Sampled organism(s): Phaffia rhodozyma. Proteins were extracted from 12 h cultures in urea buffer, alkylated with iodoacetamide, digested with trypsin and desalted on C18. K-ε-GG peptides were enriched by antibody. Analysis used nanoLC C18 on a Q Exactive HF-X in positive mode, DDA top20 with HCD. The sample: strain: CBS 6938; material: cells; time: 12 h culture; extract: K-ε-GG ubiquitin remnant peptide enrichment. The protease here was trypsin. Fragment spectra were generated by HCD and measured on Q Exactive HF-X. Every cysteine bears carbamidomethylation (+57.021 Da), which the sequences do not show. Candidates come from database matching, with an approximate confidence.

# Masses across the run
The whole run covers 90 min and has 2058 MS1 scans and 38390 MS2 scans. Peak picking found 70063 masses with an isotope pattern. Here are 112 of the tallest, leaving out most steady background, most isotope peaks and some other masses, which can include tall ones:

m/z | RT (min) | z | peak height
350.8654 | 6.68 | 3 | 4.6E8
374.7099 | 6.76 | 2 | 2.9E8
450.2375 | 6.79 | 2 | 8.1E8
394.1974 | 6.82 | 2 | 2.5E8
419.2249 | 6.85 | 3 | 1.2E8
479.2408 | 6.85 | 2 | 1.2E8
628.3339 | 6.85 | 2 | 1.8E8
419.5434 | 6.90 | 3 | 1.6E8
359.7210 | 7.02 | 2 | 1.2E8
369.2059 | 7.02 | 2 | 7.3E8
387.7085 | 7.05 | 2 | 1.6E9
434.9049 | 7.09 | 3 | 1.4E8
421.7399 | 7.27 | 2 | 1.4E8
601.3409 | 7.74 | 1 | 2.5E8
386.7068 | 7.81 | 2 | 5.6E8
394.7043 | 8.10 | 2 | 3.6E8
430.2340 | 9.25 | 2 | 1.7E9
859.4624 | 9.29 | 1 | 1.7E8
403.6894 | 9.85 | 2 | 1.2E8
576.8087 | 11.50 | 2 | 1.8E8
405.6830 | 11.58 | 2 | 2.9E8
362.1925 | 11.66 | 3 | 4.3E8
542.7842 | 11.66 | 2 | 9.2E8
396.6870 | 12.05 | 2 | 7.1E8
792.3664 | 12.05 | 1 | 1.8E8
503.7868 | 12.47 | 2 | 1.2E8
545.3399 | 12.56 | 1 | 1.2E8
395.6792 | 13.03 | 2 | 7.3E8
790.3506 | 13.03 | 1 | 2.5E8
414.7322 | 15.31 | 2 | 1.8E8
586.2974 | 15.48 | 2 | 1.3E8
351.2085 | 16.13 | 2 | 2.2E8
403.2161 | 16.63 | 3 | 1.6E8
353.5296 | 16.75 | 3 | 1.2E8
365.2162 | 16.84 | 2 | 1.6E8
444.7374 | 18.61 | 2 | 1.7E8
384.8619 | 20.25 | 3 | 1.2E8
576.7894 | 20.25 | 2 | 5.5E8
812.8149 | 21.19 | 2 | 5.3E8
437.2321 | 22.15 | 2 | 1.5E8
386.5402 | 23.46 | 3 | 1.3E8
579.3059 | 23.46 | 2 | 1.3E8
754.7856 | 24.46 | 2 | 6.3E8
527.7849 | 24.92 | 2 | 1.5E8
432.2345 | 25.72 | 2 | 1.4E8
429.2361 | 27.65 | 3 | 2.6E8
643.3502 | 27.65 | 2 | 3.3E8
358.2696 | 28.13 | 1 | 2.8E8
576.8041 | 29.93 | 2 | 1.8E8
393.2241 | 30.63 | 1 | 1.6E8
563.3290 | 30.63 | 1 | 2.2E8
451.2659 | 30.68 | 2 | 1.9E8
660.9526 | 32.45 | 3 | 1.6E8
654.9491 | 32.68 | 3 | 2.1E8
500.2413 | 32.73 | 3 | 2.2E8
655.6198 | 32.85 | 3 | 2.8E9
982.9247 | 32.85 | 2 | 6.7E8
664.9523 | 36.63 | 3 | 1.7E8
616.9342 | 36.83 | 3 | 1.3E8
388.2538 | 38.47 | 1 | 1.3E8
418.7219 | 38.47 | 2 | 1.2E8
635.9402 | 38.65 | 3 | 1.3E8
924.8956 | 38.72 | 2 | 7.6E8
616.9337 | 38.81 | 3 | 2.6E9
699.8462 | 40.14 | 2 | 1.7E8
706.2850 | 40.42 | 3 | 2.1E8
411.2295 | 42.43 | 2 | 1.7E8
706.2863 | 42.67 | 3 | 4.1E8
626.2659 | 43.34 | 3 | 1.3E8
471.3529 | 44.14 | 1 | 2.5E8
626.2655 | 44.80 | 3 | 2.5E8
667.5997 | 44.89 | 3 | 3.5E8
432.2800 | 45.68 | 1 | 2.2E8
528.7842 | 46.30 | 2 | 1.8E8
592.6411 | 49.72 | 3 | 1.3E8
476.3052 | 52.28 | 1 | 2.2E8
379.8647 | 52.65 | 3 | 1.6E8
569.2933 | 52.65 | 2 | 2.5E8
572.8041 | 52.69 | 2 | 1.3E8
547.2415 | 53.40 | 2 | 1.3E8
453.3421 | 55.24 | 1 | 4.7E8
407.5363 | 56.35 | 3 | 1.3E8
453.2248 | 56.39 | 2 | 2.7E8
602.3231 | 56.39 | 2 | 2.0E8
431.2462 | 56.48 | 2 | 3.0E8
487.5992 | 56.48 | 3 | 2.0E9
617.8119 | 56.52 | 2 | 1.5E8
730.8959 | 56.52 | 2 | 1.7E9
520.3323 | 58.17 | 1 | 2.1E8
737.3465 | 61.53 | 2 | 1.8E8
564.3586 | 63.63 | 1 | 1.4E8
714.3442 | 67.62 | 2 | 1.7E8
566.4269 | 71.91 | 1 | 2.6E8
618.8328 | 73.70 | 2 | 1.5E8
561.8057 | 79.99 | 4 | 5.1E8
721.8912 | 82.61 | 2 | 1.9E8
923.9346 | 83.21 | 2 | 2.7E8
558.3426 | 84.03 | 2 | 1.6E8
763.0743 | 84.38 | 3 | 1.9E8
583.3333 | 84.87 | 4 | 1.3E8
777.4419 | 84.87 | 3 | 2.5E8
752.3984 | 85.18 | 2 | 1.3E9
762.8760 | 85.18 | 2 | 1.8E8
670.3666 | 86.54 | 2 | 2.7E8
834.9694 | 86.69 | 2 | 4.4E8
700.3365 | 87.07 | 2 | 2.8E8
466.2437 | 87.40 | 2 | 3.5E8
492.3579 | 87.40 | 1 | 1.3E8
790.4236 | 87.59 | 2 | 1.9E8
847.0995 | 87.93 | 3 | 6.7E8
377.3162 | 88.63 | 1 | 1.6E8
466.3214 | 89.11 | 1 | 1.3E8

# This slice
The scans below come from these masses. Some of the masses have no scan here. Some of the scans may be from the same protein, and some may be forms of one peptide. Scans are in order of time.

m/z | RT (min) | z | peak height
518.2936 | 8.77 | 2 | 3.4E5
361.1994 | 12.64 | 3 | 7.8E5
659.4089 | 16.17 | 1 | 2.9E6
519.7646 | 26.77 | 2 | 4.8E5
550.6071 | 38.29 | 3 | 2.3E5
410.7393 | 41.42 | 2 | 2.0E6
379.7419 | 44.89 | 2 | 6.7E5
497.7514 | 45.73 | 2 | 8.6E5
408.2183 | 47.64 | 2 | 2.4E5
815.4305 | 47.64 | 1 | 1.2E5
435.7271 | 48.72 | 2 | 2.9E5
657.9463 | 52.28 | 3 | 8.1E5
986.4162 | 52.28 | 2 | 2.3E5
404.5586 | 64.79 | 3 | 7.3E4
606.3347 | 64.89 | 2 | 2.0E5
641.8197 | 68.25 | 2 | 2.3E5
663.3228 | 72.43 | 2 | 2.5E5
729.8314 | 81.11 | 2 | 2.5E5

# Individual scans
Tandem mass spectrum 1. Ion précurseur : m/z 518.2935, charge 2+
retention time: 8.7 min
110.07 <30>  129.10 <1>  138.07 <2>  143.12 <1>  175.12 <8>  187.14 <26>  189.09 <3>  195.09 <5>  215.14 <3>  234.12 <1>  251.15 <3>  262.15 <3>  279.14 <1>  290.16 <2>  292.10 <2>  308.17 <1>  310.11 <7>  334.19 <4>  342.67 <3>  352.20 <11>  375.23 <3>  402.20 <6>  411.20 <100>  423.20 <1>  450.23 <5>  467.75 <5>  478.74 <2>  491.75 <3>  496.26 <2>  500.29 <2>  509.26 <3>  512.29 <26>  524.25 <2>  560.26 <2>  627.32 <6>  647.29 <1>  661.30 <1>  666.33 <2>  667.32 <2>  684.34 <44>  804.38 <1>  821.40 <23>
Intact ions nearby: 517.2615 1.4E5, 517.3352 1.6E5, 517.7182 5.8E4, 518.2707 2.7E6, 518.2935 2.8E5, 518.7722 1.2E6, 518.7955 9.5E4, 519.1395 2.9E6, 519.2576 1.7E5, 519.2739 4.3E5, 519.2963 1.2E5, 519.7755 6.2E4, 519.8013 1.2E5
Interpretation: unknown
Part of the spectrum fits: TLHGDHLSR (2+, m/z 518.27): y(1)+ 175.12, b(2)+ 215.14, y(2)+ 262.15, b(3)+ 352.20, y(3)+ 375.23, y(4)+ 512.29, b(5)+ 524.25, y(5)+ 627.32, b(6)+ 661.30, y(6)+ 684.34, y(7)+ 821.40

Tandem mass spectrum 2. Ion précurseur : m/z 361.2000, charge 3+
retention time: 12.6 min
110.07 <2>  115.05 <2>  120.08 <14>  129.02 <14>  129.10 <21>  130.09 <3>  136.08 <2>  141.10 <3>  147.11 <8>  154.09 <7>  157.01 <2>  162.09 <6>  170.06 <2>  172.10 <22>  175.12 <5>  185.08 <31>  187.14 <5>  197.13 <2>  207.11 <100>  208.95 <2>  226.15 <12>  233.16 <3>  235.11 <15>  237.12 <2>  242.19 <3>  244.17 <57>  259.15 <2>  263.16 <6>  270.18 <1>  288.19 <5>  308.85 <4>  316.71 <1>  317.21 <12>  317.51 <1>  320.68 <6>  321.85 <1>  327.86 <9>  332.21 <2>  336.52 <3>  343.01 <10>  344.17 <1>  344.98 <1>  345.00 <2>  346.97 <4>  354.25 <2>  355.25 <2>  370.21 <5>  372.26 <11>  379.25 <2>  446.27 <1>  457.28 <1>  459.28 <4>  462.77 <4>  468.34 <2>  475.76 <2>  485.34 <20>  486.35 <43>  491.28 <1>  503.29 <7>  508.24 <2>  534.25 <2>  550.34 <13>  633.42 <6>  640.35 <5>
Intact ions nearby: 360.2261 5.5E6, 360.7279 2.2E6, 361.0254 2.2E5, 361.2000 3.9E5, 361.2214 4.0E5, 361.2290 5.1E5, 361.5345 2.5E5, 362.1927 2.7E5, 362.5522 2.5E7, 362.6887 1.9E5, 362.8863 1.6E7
Interpretation: REGVNHK[+114.0429]K
Probability: 25%
Alternative assignments: another sequence or form (confidence 75%)
From: Uncharacterized protein (A0A0F7SIA0, Phaffia rhodozyma), if the peptide is right
Peaks accounted for:
110.07: immonium H
129.10: y(1)-H2O+
130.09: y(1)-NH3+
147.11: y(1)+
320.68: y(4)++
370.21: y(5)++
640.35: y(4)+

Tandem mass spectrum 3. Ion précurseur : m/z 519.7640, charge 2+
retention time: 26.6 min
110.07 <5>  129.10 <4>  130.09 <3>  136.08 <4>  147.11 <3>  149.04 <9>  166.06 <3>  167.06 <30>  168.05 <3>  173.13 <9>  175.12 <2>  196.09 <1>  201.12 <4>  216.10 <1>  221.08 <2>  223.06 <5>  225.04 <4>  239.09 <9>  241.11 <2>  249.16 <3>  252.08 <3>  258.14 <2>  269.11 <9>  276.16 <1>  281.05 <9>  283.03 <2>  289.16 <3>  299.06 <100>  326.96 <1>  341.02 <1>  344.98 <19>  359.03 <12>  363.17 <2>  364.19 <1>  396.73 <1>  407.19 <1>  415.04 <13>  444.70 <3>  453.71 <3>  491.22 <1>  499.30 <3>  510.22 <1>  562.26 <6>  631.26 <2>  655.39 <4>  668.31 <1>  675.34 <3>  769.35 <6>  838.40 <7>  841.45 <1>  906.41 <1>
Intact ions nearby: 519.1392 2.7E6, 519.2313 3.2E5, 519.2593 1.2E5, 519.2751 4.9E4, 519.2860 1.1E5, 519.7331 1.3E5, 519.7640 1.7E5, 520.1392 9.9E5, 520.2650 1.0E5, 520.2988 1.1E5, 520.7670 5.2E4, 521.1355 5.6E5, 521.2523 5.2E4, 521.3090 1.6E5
Interpretation: TVYIASDGGR
Probability: 90%
From: DNA-directed RNA polymerase subunit beta (A0A0F7SXC6, Phaffia rhodozyma)
Peaks accounted for:
136.08: immonium Y
173.13: a(2)+
175.12: y(1)+
201.12: b(2)+
289.16: y(3)+
364.19: b(3)+
491.22: y(5)+
562.26: y(6)+
675.34: y(7)+
838.40: y(8)+
Looks chimeric with: MHTNFMEK (2+, m/z 519.23): y(1)+ 147.11, b(2)+ 269.11, y(2)+ 276.16, y(3)+ 407.19, b(5)+ 631.26, y(5)+ 668.31, y(6)+ 769.35, y(7)+ 906.41

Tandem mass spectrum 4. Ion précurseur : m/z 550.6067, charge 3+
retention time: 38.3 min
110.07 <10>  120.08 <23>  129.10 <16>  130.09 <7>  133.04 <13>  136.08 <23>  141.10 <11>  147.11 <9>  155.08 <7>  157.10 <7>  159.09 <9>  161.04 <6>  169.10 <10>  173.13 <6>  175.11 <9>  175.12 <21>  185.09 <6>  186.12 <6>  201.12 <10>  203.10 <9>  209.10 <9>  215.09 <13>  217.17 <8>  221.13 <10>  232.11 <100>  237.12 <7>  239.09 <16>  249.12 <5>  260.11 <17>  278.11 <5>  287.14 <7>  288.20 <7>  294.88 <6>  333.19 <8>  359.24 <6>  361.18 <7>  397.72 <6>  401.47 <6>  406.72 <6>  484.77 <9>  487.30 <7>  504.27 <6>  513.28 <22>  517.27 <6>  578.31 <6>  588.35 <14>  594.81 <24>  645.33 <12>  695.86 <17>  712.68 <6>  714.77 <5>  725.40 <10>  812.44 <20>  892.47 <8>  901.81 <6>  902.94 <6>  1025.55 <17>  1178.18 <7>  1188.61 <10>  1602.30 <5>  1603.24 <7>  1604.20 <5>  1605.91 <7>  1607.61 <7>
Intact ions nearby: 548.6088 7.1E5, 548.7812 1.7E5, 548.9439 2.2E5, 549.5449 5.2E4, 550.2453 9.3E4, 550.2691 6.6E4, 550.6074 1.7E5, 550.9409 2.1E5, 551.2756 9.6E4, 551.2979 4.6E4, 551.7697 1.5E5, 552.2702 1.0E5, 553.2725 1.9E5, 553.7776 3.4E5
Interpretation: CVTTYGGVSHTQLAR
Probability: 99%
From: Mannosyltransferase 1, CMT1 (A0A0F7SRQ4, Phaffia rhodozyma)
Peaks accounted for:
110.07: immonium H
129.10: internal GV-CO
133.04: a(1)+
136.08: immonium Y
157.10: internal GV
173.13: internal VT-CO
175.11: internal TT-CO
175.12: y(1)+
185.09: internal TT-H2O
201.12: internal VT
203.10: internal TT
232.11: a(2)+
260.11: b(2)+
278.11: internal YGG
359.24: y(3)+
397.72: y(7)-H2O++
406.72: y(7)++
484.77: y(9)++
487.30: y(4)+
504.27: y(10)-H2O++
513.28: y(10)++
588.35: y(5)+
594.81: y(11)++
645.33: y(12)++
695.86: y(13)++
725.40: y(6)+
812.44: y(7)+
1025.55: y(10)+
1188.61: y(11)+

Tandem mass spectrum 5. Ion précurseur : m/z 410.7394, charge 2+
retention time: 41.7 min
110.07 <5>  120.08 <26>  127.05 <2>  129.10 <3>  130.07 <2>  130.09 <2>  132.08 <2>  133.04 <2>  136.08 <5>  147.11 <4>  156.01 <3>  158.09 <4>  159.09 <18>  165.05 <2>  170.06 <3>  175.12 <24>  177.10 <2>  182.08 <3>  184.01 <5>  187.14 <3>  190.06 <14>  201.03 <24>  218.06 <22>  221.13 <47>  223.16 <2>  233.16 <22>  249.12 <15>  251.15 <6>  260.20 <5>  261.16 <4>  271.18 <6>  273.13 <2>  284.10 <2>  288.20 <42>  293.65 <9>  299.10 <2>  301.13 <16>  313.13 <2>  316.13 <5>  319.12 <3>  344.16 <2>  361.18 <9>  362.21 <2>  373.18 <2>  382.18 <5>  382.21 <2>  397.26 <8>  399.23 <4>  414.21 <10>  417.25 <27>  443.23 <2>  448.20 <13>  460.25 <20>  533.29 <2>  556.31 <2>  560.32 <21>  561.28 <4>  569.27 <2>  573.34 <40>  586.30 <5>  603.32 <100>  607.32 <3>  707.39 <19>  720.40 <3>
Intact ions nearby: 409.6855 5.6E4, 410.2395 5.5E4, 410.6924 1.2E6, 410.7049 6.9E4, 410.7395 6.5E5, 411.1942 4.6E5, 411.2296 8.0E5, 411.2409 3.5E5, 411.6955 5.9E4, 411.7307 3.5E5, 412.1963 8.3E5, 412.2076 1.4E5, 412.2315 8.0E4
Interpretation: unknown
Part of the spectrum fits: TFLVGER (2+, m/z 411.23): y(1)+ 175.12, b(2)+ 249.12, y(3)+ 361.18, b(3)+ 362.21, y(4)+ 460.25, y(5)+ 573.34, y(6)+ 720.40

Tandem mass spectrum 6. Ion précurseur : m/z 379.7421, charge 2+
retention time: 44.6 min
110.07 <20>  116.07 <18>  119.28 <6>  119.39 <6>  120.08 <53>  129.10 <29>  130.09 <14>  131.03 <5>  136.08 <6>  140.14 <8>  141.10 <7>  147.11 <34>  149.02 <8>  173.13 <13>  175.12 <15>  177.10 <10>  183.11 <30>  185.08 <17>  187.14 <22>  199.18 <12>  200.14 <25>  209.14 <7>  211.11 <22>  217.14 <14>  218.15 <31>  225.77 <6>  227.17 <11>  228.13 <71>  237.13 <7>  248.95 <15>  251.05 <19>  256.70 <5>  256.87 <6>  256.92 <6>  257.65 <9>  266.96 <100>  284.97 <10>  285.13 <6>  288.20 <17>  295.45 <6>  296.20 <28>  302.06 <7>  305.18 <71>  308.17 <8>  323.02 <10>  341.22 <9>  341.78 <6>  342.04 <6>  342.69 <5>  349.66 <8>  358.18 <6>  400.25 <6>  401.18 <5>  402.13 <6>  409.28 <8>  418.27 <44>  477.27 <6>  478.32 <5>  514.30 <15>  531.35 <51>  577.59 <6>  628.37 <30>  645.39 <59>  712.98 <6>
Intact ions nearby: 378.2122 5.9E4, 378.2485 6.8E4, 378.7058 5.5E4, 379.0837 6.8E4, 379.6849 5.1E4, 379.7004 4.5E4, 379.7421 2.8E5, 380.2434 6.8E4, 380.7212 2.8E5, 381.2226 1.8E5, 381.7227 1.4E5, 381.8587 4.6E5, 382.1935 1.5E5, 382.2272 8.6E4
Interpretation: LNILSAK
Probability: 99%
From: Uncharacterized conserved protein, contains PCI domain (A0A0F7SXS7, Phaffia rhodozyma)
Peaks accounted for:
129.10: y(1)-H2O+
130.09: y(1)-NH3+
147.11: y(1)+
199.18: internal IL-CO
200.14: a(2)+
211.11: b(2)-NH3+
218.15: y(2)+
227.17: internal IL
228.13: b(2)+
305.18: y(3)+
341.22: b(3)+
400.25: y(4)-H2O+
418.27: y(4)+
531.35: y(5)+
628.37: y(6)-NH3+
645.39: y(6)+

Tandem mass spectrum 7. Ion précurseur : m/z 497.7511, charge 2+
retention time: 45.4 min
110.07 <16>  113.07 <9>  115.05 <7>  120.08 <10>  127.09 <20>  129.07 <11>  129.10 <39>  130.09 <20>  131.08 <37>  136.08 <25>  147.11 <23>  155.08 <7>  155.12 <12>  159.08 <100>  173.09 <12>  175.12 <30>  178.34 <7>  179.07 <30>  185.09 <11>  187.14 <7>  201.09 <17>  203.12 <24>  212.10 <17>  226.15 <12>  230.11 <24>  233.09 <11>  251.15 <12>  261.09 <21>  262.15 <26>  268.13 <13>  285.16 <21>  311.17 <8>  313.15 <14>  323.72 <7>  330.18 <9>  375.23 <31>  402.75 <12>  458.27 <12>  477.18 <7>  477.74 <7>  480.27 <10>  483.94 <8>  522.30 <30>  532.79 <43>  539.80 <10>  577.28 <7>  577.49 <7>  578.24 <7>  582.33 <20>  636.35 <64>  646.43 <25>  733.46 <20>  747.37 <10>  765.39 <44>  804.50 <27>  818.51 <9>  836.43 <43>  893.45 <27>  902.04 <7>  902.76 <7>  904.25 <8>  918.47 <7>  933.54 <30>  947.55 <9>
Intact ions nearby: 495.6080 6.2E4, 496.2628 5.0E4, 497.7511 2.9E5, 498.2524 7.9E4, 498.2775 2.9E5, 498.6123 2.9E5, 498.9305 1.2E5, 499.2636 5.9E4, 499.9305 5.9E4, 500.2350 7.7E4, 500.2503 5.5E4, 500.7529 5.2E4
Interpretation: TGAENFLSR
Probability: 99%
From: p-loop containing nucleoside triphosphate hydrolase protein (A0A0F7SIL6, Phaffia rhodozyma)
Peaks accounted for:
120.08: immonium F
129.07: internal GA
131.08: a(2)+
159.08: b(2)+
173.09: internal AE-CO
175.12: y(1)+
201.09: internal AE
212.10: b(3)-H2O+
230.11: b(3)+
262.15: y(2)+
375.23: y(3)+
522.30: y(4)+
636.35: y(5)+
747.37: y(6)-H2O+
765.39: y(6)+
836.43: y(7)+
893.45: y(8)+

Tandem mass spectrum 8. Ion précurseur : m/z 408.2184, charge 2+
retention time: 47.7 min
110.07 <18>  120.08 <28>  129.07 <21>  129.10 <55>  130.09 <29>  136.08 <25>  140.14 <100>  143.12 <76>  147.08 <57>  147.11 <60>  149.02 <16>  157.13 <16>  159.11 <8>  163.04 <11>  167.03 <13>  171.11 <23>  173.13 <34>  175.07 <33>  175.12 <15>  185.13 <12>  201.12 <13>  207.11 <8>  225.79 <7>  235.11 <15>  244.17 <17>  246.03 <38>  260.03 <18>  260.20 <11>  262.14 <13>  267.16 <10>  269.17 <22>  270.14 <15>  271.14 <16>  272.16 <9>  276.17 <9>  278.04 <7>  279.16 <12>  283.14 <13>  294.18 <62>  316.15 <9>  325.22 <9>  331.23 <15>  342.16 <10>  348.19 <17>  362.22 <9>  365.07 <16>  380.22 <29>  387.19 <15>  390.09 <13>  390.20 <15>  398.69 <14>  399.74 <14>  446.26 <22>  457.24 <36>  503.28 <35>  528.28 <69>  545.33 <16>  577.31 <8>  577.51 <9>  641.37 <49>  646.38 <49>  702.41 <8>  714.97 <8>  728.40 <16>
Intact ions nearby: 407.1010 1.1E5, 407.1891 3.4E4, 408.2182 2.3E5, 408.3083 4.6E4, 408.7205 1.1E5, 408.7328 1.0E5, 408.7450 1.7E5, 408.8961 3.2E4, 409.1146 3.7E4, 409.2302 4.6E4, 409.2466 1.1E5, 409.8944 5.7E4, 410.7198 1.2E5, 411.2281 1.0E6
Interpretation: SSLAYFK
Probability: 99%
From: p-loop containing nucleoside triphosphate hydrolase protein (A0A0F7SIL6, Phaffia rhodozyma)
Peaks accounted for:
120.08: immonium F
129.10: y(1)-H2O+
130.09: y(1)-NH3+
136.08: immonium Y
147.08: a(2)+
147.11: y(1)+
175.07: b(2)+
270.14: b(3)-H2O+
272.16: internal SLA
276.17: y(2)-H2O+
294.18: y(2)+
348.19: internal LAY
457.24: y(3)+
528.28: y(4)+
641.37: y(5)+
728.40: y(6)+

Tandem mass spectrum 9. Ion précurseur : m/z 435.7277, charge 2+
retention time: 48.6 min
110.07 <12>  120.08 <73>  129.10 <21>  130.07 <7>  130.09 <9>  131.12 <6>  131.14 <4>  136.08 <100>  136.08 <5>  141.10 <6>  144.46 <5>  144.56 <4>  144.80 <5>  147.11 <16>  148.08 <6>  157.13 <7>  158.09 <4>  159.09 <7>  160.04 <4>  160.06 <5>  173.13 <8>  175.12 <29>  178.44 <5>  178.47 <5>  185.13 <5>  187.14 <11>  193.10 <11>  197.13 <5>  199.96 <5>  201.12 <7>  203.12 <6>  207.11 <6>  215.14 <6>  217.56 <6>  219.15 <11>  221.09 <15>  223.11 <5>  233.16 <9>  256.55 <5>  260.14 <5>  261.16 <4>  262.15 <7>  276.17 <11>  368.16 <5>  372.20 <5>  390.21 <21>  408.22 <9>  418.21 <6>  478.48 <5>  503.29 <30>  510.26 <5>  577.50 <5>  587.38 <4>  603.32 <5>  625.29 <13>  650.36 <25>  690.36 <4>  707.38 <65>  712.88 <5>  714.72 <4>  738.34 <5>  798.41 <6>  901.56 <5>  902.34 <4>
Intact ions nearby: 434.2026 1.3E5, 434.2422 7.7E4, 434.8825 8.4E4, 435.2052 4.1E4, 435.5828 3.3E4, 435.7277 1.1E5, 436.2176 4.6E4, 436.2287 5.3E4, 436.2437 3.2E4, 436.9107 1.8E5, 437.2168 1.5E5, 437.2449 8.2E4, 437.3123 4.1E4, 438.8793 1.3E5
Interpretation: YGFLQSR
Probability: 99%
From: Mannosyltransferase 1, CMT1 (A0A0F7SRQ4, Phaffia rhodozyma)
Peaks accounted for:
120.08: immonium F
136.08: immonium Y
158.09: y(1)-NH3+
175.12: y(1)+
193.10: a(2)+
221.09: b(2)+
233.16: internal FL-CO
261.16: internal FL
262.15: y(2)+
368.16: b(3)+
372.20: y(3)-H2O+
390.21: y(3)+
503.29: y(4)+
650.36: y(5)+
690.36: y(6)-NH3+
707.38: y(6)+

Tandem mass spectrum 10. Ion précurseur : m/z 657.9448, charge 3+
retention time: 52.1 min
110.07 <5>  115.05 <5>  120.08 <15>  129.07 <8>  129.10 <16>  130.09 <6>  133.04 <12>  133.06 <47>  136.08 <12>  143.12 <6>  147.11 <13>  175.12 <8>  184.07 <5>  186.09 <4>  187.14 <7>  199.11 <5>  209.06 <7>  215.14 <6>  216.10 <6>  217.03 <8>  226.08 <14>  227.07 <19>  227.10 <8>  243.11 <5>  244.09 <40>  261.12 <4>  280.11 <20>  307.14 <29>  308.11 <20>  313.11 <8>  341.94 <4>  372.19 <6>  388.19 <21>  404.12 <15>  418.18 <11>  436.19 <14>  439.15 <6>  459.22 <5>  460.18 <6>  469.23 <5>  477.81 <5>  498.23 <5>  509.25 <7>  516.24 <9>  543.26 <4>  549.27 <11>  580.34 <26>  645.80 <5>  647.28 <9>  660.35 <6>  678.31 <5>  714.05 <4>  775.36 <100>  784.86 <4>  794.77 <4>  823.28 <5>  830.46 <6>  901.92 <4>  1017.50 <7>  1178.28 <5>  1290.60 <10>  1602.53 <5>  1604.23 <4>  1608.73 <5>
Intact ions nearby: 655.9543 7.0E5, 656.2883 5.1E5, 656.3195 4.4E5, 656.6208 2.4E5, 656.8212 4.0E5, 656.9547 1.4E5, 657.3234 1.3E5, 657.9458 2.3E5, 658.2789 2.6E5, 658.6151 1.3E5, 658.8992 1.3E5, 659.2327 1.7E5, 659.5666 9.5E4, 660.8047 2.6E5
Interpretation: DQCFMGSEK[+114.0429]PEIECK
Probability: 99%
From: Cox17-domain-containing protein (A0A0F7SF25, Phaffia rhodozyma)
Peaks accounted for:
120.08: immonium F
129.10: y(1)-H2O+
130.09: y(1)-NH3+
133.04: immonium C(cam)
147.11: y(1)+
199.11: internal PE-CO
216.10: a(2)+
226.08: b(2)-H2O+
227.07: b(2)-NH3+
227.10: internal PE
244.09: b(2)+
280.11: internal CF-CO
307.14: y(2)+
308.11: internal CF
372.19: internal EK[+114.0429]
388.19: y(6)++
404.12: b(3)+
418.18: y(3)-H2O+
436.19: y(3)+
439.15: internal CFM
459.22: internal SEK[+114.0429]
469.23: internal PEIE
509.25: y(7)++
516.24: internal GSEK[+114.0429]
549.27: y(4)+
645.80: y(10)++
678.31: y(5)+
775.36: y(6)+
784.86: y(12)++
1017.50: y(7)+
1290.60: y(10)+

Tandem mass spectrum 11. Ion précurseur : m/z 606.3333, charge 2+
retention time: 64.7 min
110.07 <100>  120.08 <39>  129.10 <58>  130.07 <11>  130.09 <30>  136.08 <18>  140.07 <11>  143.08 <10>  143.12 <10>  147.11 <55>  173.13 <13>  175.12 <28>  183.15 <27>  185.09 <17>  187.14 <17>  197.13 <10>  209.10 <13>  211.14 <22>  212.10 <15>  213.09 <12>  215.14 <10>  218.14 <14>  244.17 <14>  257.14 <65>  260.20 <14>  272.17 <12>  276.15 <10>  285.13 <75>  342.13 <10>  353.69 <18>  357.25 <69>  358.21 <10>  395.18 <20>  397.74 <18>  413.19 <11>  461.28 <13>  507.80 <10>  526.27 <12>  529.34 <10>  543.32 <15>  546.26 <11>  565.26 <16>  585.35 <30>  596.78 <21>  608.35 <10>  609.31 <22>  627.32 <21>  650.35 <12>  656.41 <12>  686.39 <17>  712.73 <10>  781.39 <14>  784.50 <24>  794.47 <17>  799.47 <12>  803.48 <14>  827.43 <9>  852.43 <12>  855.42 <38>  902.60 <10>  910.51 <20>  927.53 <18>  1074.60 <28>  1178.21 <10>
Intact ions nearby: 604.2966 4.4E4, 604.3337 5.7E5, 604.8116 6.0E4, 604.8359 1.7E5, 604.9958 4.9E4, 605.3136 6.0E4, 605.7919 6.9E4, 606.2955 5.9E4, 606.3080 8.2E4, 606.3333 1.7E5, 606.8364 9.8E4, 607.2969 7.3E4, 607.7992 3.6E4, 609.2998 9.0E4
Interpretation: HFQITPMPLK
Probability: 99%
From: Double-strand break repair protein (A0A0F7SRQ2, Phaffia rhodozyma)
Peaks accounted for:
110.07: immonium H
120.08: immonium F
129.10: y(1)-H2O+
130.09: y(1)-NH3+
147.11: y(1)+
183.15: internal PL-CO
187.14: internal IT-CO
197.13: internal IT-H2O
211.14: internal PL
215.14: internal IT
257.14: a(2)+
260.20: y(2)+
285.13: b(2)+
353.69: b(6)-H2O++
357.25: y(3)+
395.18: b(3)-H2O+
413.19: b(3)+
526.27: b(4)+
585.35: y(5)+
609.31: b(5)-H2O+
627.32: b(5)+
686.39: y(6)+
799.47: y(7)+
855.42: b(7)+
910.51: y(8)-NH3+
927.53: y(8)+
1074.60: y(9)+

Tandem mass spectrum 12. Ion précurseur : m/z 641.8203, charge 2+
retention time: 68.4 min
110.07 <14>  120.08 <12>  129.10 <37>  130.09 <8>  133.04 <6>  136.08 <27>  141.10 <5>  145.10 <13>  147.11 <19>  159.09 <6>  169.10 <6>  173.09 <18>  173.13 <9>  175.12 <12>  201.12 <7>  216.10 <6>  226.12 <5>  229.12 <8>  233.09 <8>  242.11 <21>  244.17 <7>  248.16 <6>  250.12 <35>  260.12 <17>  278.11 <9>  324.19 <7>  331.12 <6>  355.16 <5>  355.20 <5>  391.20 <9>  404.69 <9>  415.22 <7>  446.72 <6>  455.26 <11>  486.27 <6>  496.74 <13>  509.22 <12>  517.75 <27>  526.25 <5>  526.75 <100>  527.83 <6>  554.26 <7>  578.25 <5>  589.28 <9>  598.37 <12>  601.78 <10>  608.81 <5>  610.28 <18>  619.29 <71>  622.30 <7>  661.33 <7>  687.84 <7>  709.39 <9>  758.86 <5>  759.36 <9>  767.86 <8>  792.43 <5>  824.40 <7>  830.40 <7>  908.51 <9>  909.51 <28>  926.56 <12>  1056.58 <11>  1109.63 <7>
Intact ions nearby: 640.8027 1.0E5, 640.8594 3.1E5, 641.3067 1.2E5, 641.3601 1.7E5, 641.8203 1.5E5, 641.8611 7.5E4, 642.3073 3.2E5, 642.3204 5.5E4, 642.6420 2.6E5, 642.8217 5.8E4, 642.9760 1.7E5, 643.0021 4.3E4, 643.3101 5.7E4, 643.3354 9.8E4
Interpretation: [-17.0265]-QLVEAHIACMK
Probability: 90%
From: Cox17-domain-containing protein (A0A0F7SF25, Phaffia rhodozyma)
Peaks accounted for:
110.07: immonium H
129.10: y(1)-H2O+
130.09: y(1)-NH3+
133.04: immonium C(cam)
147.11: y(1)+
324.19: b(3)+
509.22: y(4)+
622.30: y(5)+
661.33: b(6)+
759.36: y(6)+
830.40: y(7)+

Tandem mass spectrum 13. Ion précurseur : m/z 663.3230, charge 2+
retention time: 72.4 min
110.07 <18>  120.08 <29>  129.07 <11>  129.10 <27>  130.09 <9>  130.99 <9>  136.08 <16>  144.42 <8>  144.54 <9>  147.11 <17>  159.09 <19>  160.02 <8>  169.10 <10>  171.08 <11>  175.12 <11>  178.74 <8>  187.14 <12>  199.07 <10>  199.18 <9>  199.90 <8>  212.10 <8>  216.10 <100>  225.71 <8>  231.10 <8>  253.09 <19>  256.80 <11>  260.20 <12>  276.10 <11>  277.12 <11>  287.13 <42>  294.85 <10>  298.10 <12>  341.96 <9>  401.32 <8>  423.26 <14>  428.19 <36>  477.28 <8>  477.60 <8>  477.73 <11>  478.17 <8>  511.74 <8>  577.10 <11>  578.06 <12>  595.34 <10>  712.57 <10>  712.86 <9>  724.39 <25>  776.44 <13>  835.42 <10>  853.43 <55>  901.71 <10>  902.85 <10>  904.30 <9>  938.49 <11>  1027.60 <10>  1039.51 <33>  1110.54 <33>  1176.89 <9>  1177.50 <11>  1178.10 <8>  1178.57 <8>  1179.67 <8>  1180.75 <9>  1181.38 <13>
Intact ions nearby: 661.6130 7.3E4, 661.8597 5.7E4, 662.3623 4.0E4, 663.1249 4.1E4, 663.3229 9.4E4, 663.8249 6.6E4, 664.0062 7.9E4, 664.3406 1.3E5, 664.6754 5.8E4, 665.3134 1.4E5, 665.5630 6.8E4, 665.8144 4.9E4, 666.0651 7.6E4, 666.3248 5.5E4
Interpretation: TNAWEEATYLK
Probability: 99%
From: D-aspartate oxidase (A0A0F7SWF1, Phaffia rhodozyma)
Peaks accounted for:
129.10: y(1)-H2O+
130.09: y(1)-NH3+
136.08: immonium Y
147.11: y(1)+
159.09: immonium W
199.07: b(2)-NH3+
216.10: b(2)+
260.20: y(2)+
287.13: b(3)+
423.26: y(3)+
511.74: y(8)-NH3++
595.34: y(5)+
724.39: y(6)+
835.42: y(7)-H2O+
853.43: y(7)+
1039.51: y(8)+
1110.54: y(9)+

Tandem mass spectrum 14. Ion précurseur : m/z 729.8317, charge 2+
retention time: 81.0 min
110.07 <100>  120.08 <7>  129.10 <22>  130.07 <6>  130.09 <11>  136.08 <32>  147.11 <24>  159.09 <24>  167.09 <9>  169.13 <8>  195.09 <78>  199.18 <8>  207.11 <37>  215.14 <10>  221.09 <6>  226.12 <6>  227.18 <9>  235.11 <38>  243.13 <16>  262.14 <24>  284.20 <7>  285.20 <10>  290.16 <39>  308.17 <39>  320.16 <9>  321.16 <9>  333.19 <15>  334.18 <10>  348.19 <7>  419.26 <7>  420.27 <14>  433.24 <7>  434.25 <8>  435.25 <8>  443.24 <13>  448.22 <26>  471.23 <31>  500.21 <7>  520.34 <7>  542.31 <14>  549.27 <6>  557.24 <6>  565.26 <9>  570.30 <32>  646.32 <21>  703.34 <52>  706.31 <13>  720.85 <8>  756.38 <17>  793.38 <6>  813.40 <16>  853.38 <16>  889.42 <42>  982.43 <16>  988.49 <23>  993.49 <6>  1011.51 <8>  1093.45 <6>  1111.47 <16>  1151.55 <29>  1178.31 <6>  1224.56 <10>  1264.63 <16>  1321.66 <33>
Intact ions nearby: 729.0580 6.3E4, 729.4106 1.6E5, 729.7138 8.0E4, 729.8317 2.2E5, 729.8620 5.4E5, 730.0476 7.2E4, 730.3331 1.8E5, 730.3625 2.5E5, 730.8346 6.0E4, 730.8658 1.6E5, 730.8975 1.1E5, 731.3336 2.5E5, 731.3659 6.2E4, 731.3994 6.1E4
Interpretation: AYLEEFGSNDWK
Probability: 99%
From: Uncharacterized conserved protein, contains PCI domain (A0A0F7SXS7, Phaffia rhodozyma)
Peaks accounted for:
120.08: immonium F
129.10: y(1)-H2O+
130.09: y(1)-NH3+
136.08: immonium Y
147.11: y(1)+
159.09: immonium W
207.11: a(2)+
235.11: b(2)+
333.19: y(2)+
348.19: b(3)+
448.22: y(3)+
706.31: y(6)+
853.38: y(7)+
982.43: y(8)+
1093.45: y(9)-H2O+
1111.47: y(9)+
1224.56: y(10)+

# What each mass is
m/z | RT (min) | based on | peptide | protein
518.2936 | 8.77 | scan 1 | not assigned | -
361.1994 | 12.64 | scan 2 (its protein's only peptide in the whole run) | REGVNHK[+114.0429]K (only a guess) | Uncharacterized protein (A0A0F7SIA0), if the peptide is right (rests on one peptide)
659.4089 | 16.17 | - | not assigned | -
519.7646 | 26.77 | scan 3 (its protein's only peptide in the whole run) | TVYIASDGGR | DNA-directed RNA polymerase subunit beta (A0A0F7SXC6) (rests on one peptide)
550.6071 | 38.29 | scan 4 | CVTTYGGVSHTQLAR | Mannosyltransferase 1, CMT1 (A0A0F7SRQ4)
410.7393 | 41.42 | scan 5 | not assigned | -
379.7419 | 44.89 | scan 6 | LNILSAK | Uncharacterized conserved protein, contains PCI domain (A0A0F7SXS7)
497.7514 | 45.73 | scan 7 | TGAENFLSR | p-loop containing nucleoside triphosphate hydrolase protein (A0A0F7SIL6)
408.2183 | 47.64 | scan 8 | SSLAYFK | p-loop containing nucleoside triphosphate hydrolase protein (A0A0F7SIL6)
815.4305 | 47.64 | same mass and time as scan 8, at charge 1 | SSLAYFK | p-loop containing nucleoside triphosphate hydrolase protein (A0A0F7SIL6)
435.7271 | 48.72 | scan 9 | YGFLQSR | Mannosyltransferase 1, CMT1 (A0A0F7SRQ4)
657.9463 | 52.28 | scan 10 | DQCFMGSEK[+114.0429]PEIECK | Cox17-domain-containing protein (A0A0F7SF25)
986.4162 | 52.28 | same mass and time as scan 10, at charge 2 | DQCFMGSEK[+114.0429]PEIECK | Cox17-domain-containing protein (A0A0F7SF25)
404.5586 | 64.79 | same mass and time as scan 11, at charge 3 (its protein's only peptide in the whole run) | HFQITPMPLK | Double-strand break repair protein (A0A0F7SRQ2) (rests on one peptide)
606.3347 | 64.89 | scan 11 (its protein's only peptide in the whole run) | HFQITPMPLK | Double-strand break repair protein (A0A0F7SRQ2) (rests on one peptide)
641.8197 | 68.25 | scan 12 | [-17.0265]-QLVEAHIACMK | Cox17-domain-containing protein (A0A0F7SF25)
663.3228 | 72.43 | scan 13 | TNAWEEATYLK | D-aspartate oxidase (A0A0F7SWF1)
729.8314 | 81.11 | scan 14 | AYLEEFGSNDWK | Uncharacterized conserved protein, contains PCI domain (A0A0F7SXS7)

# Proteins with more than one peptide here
- Scans 4 and 9: 2 peptides of Mannosyltransferase 1, CMT1 (A0A0F7SRQ4, Phaffia rhodozyma). These scans cover residues 517-523 and 1048-1062 of its 1131 residues.
- Scans 6 and 14: 2 peptides of Uncharacterized conserved protein, contains PCI domain (A0A0F7SXS7, Phaffia rhodozyma). These scans cover residues 66-72 and 85-96 of its 135 residues.
- Scans 7 and 8: 2 peptides of p-loop containing nucleoside triphosphate hydrolase protein (A0A0F7SIL6, Phaffia rhodozyma). These scans cover residues 81-87 and 276-284 of its 286 residues.
- Scans 10 and 12: 2 peptides of Cox17-domain-containing protein (A0A0F7SF25, Phaffia rhodozyma). These scans cover residues 46-71 of its 81 residues.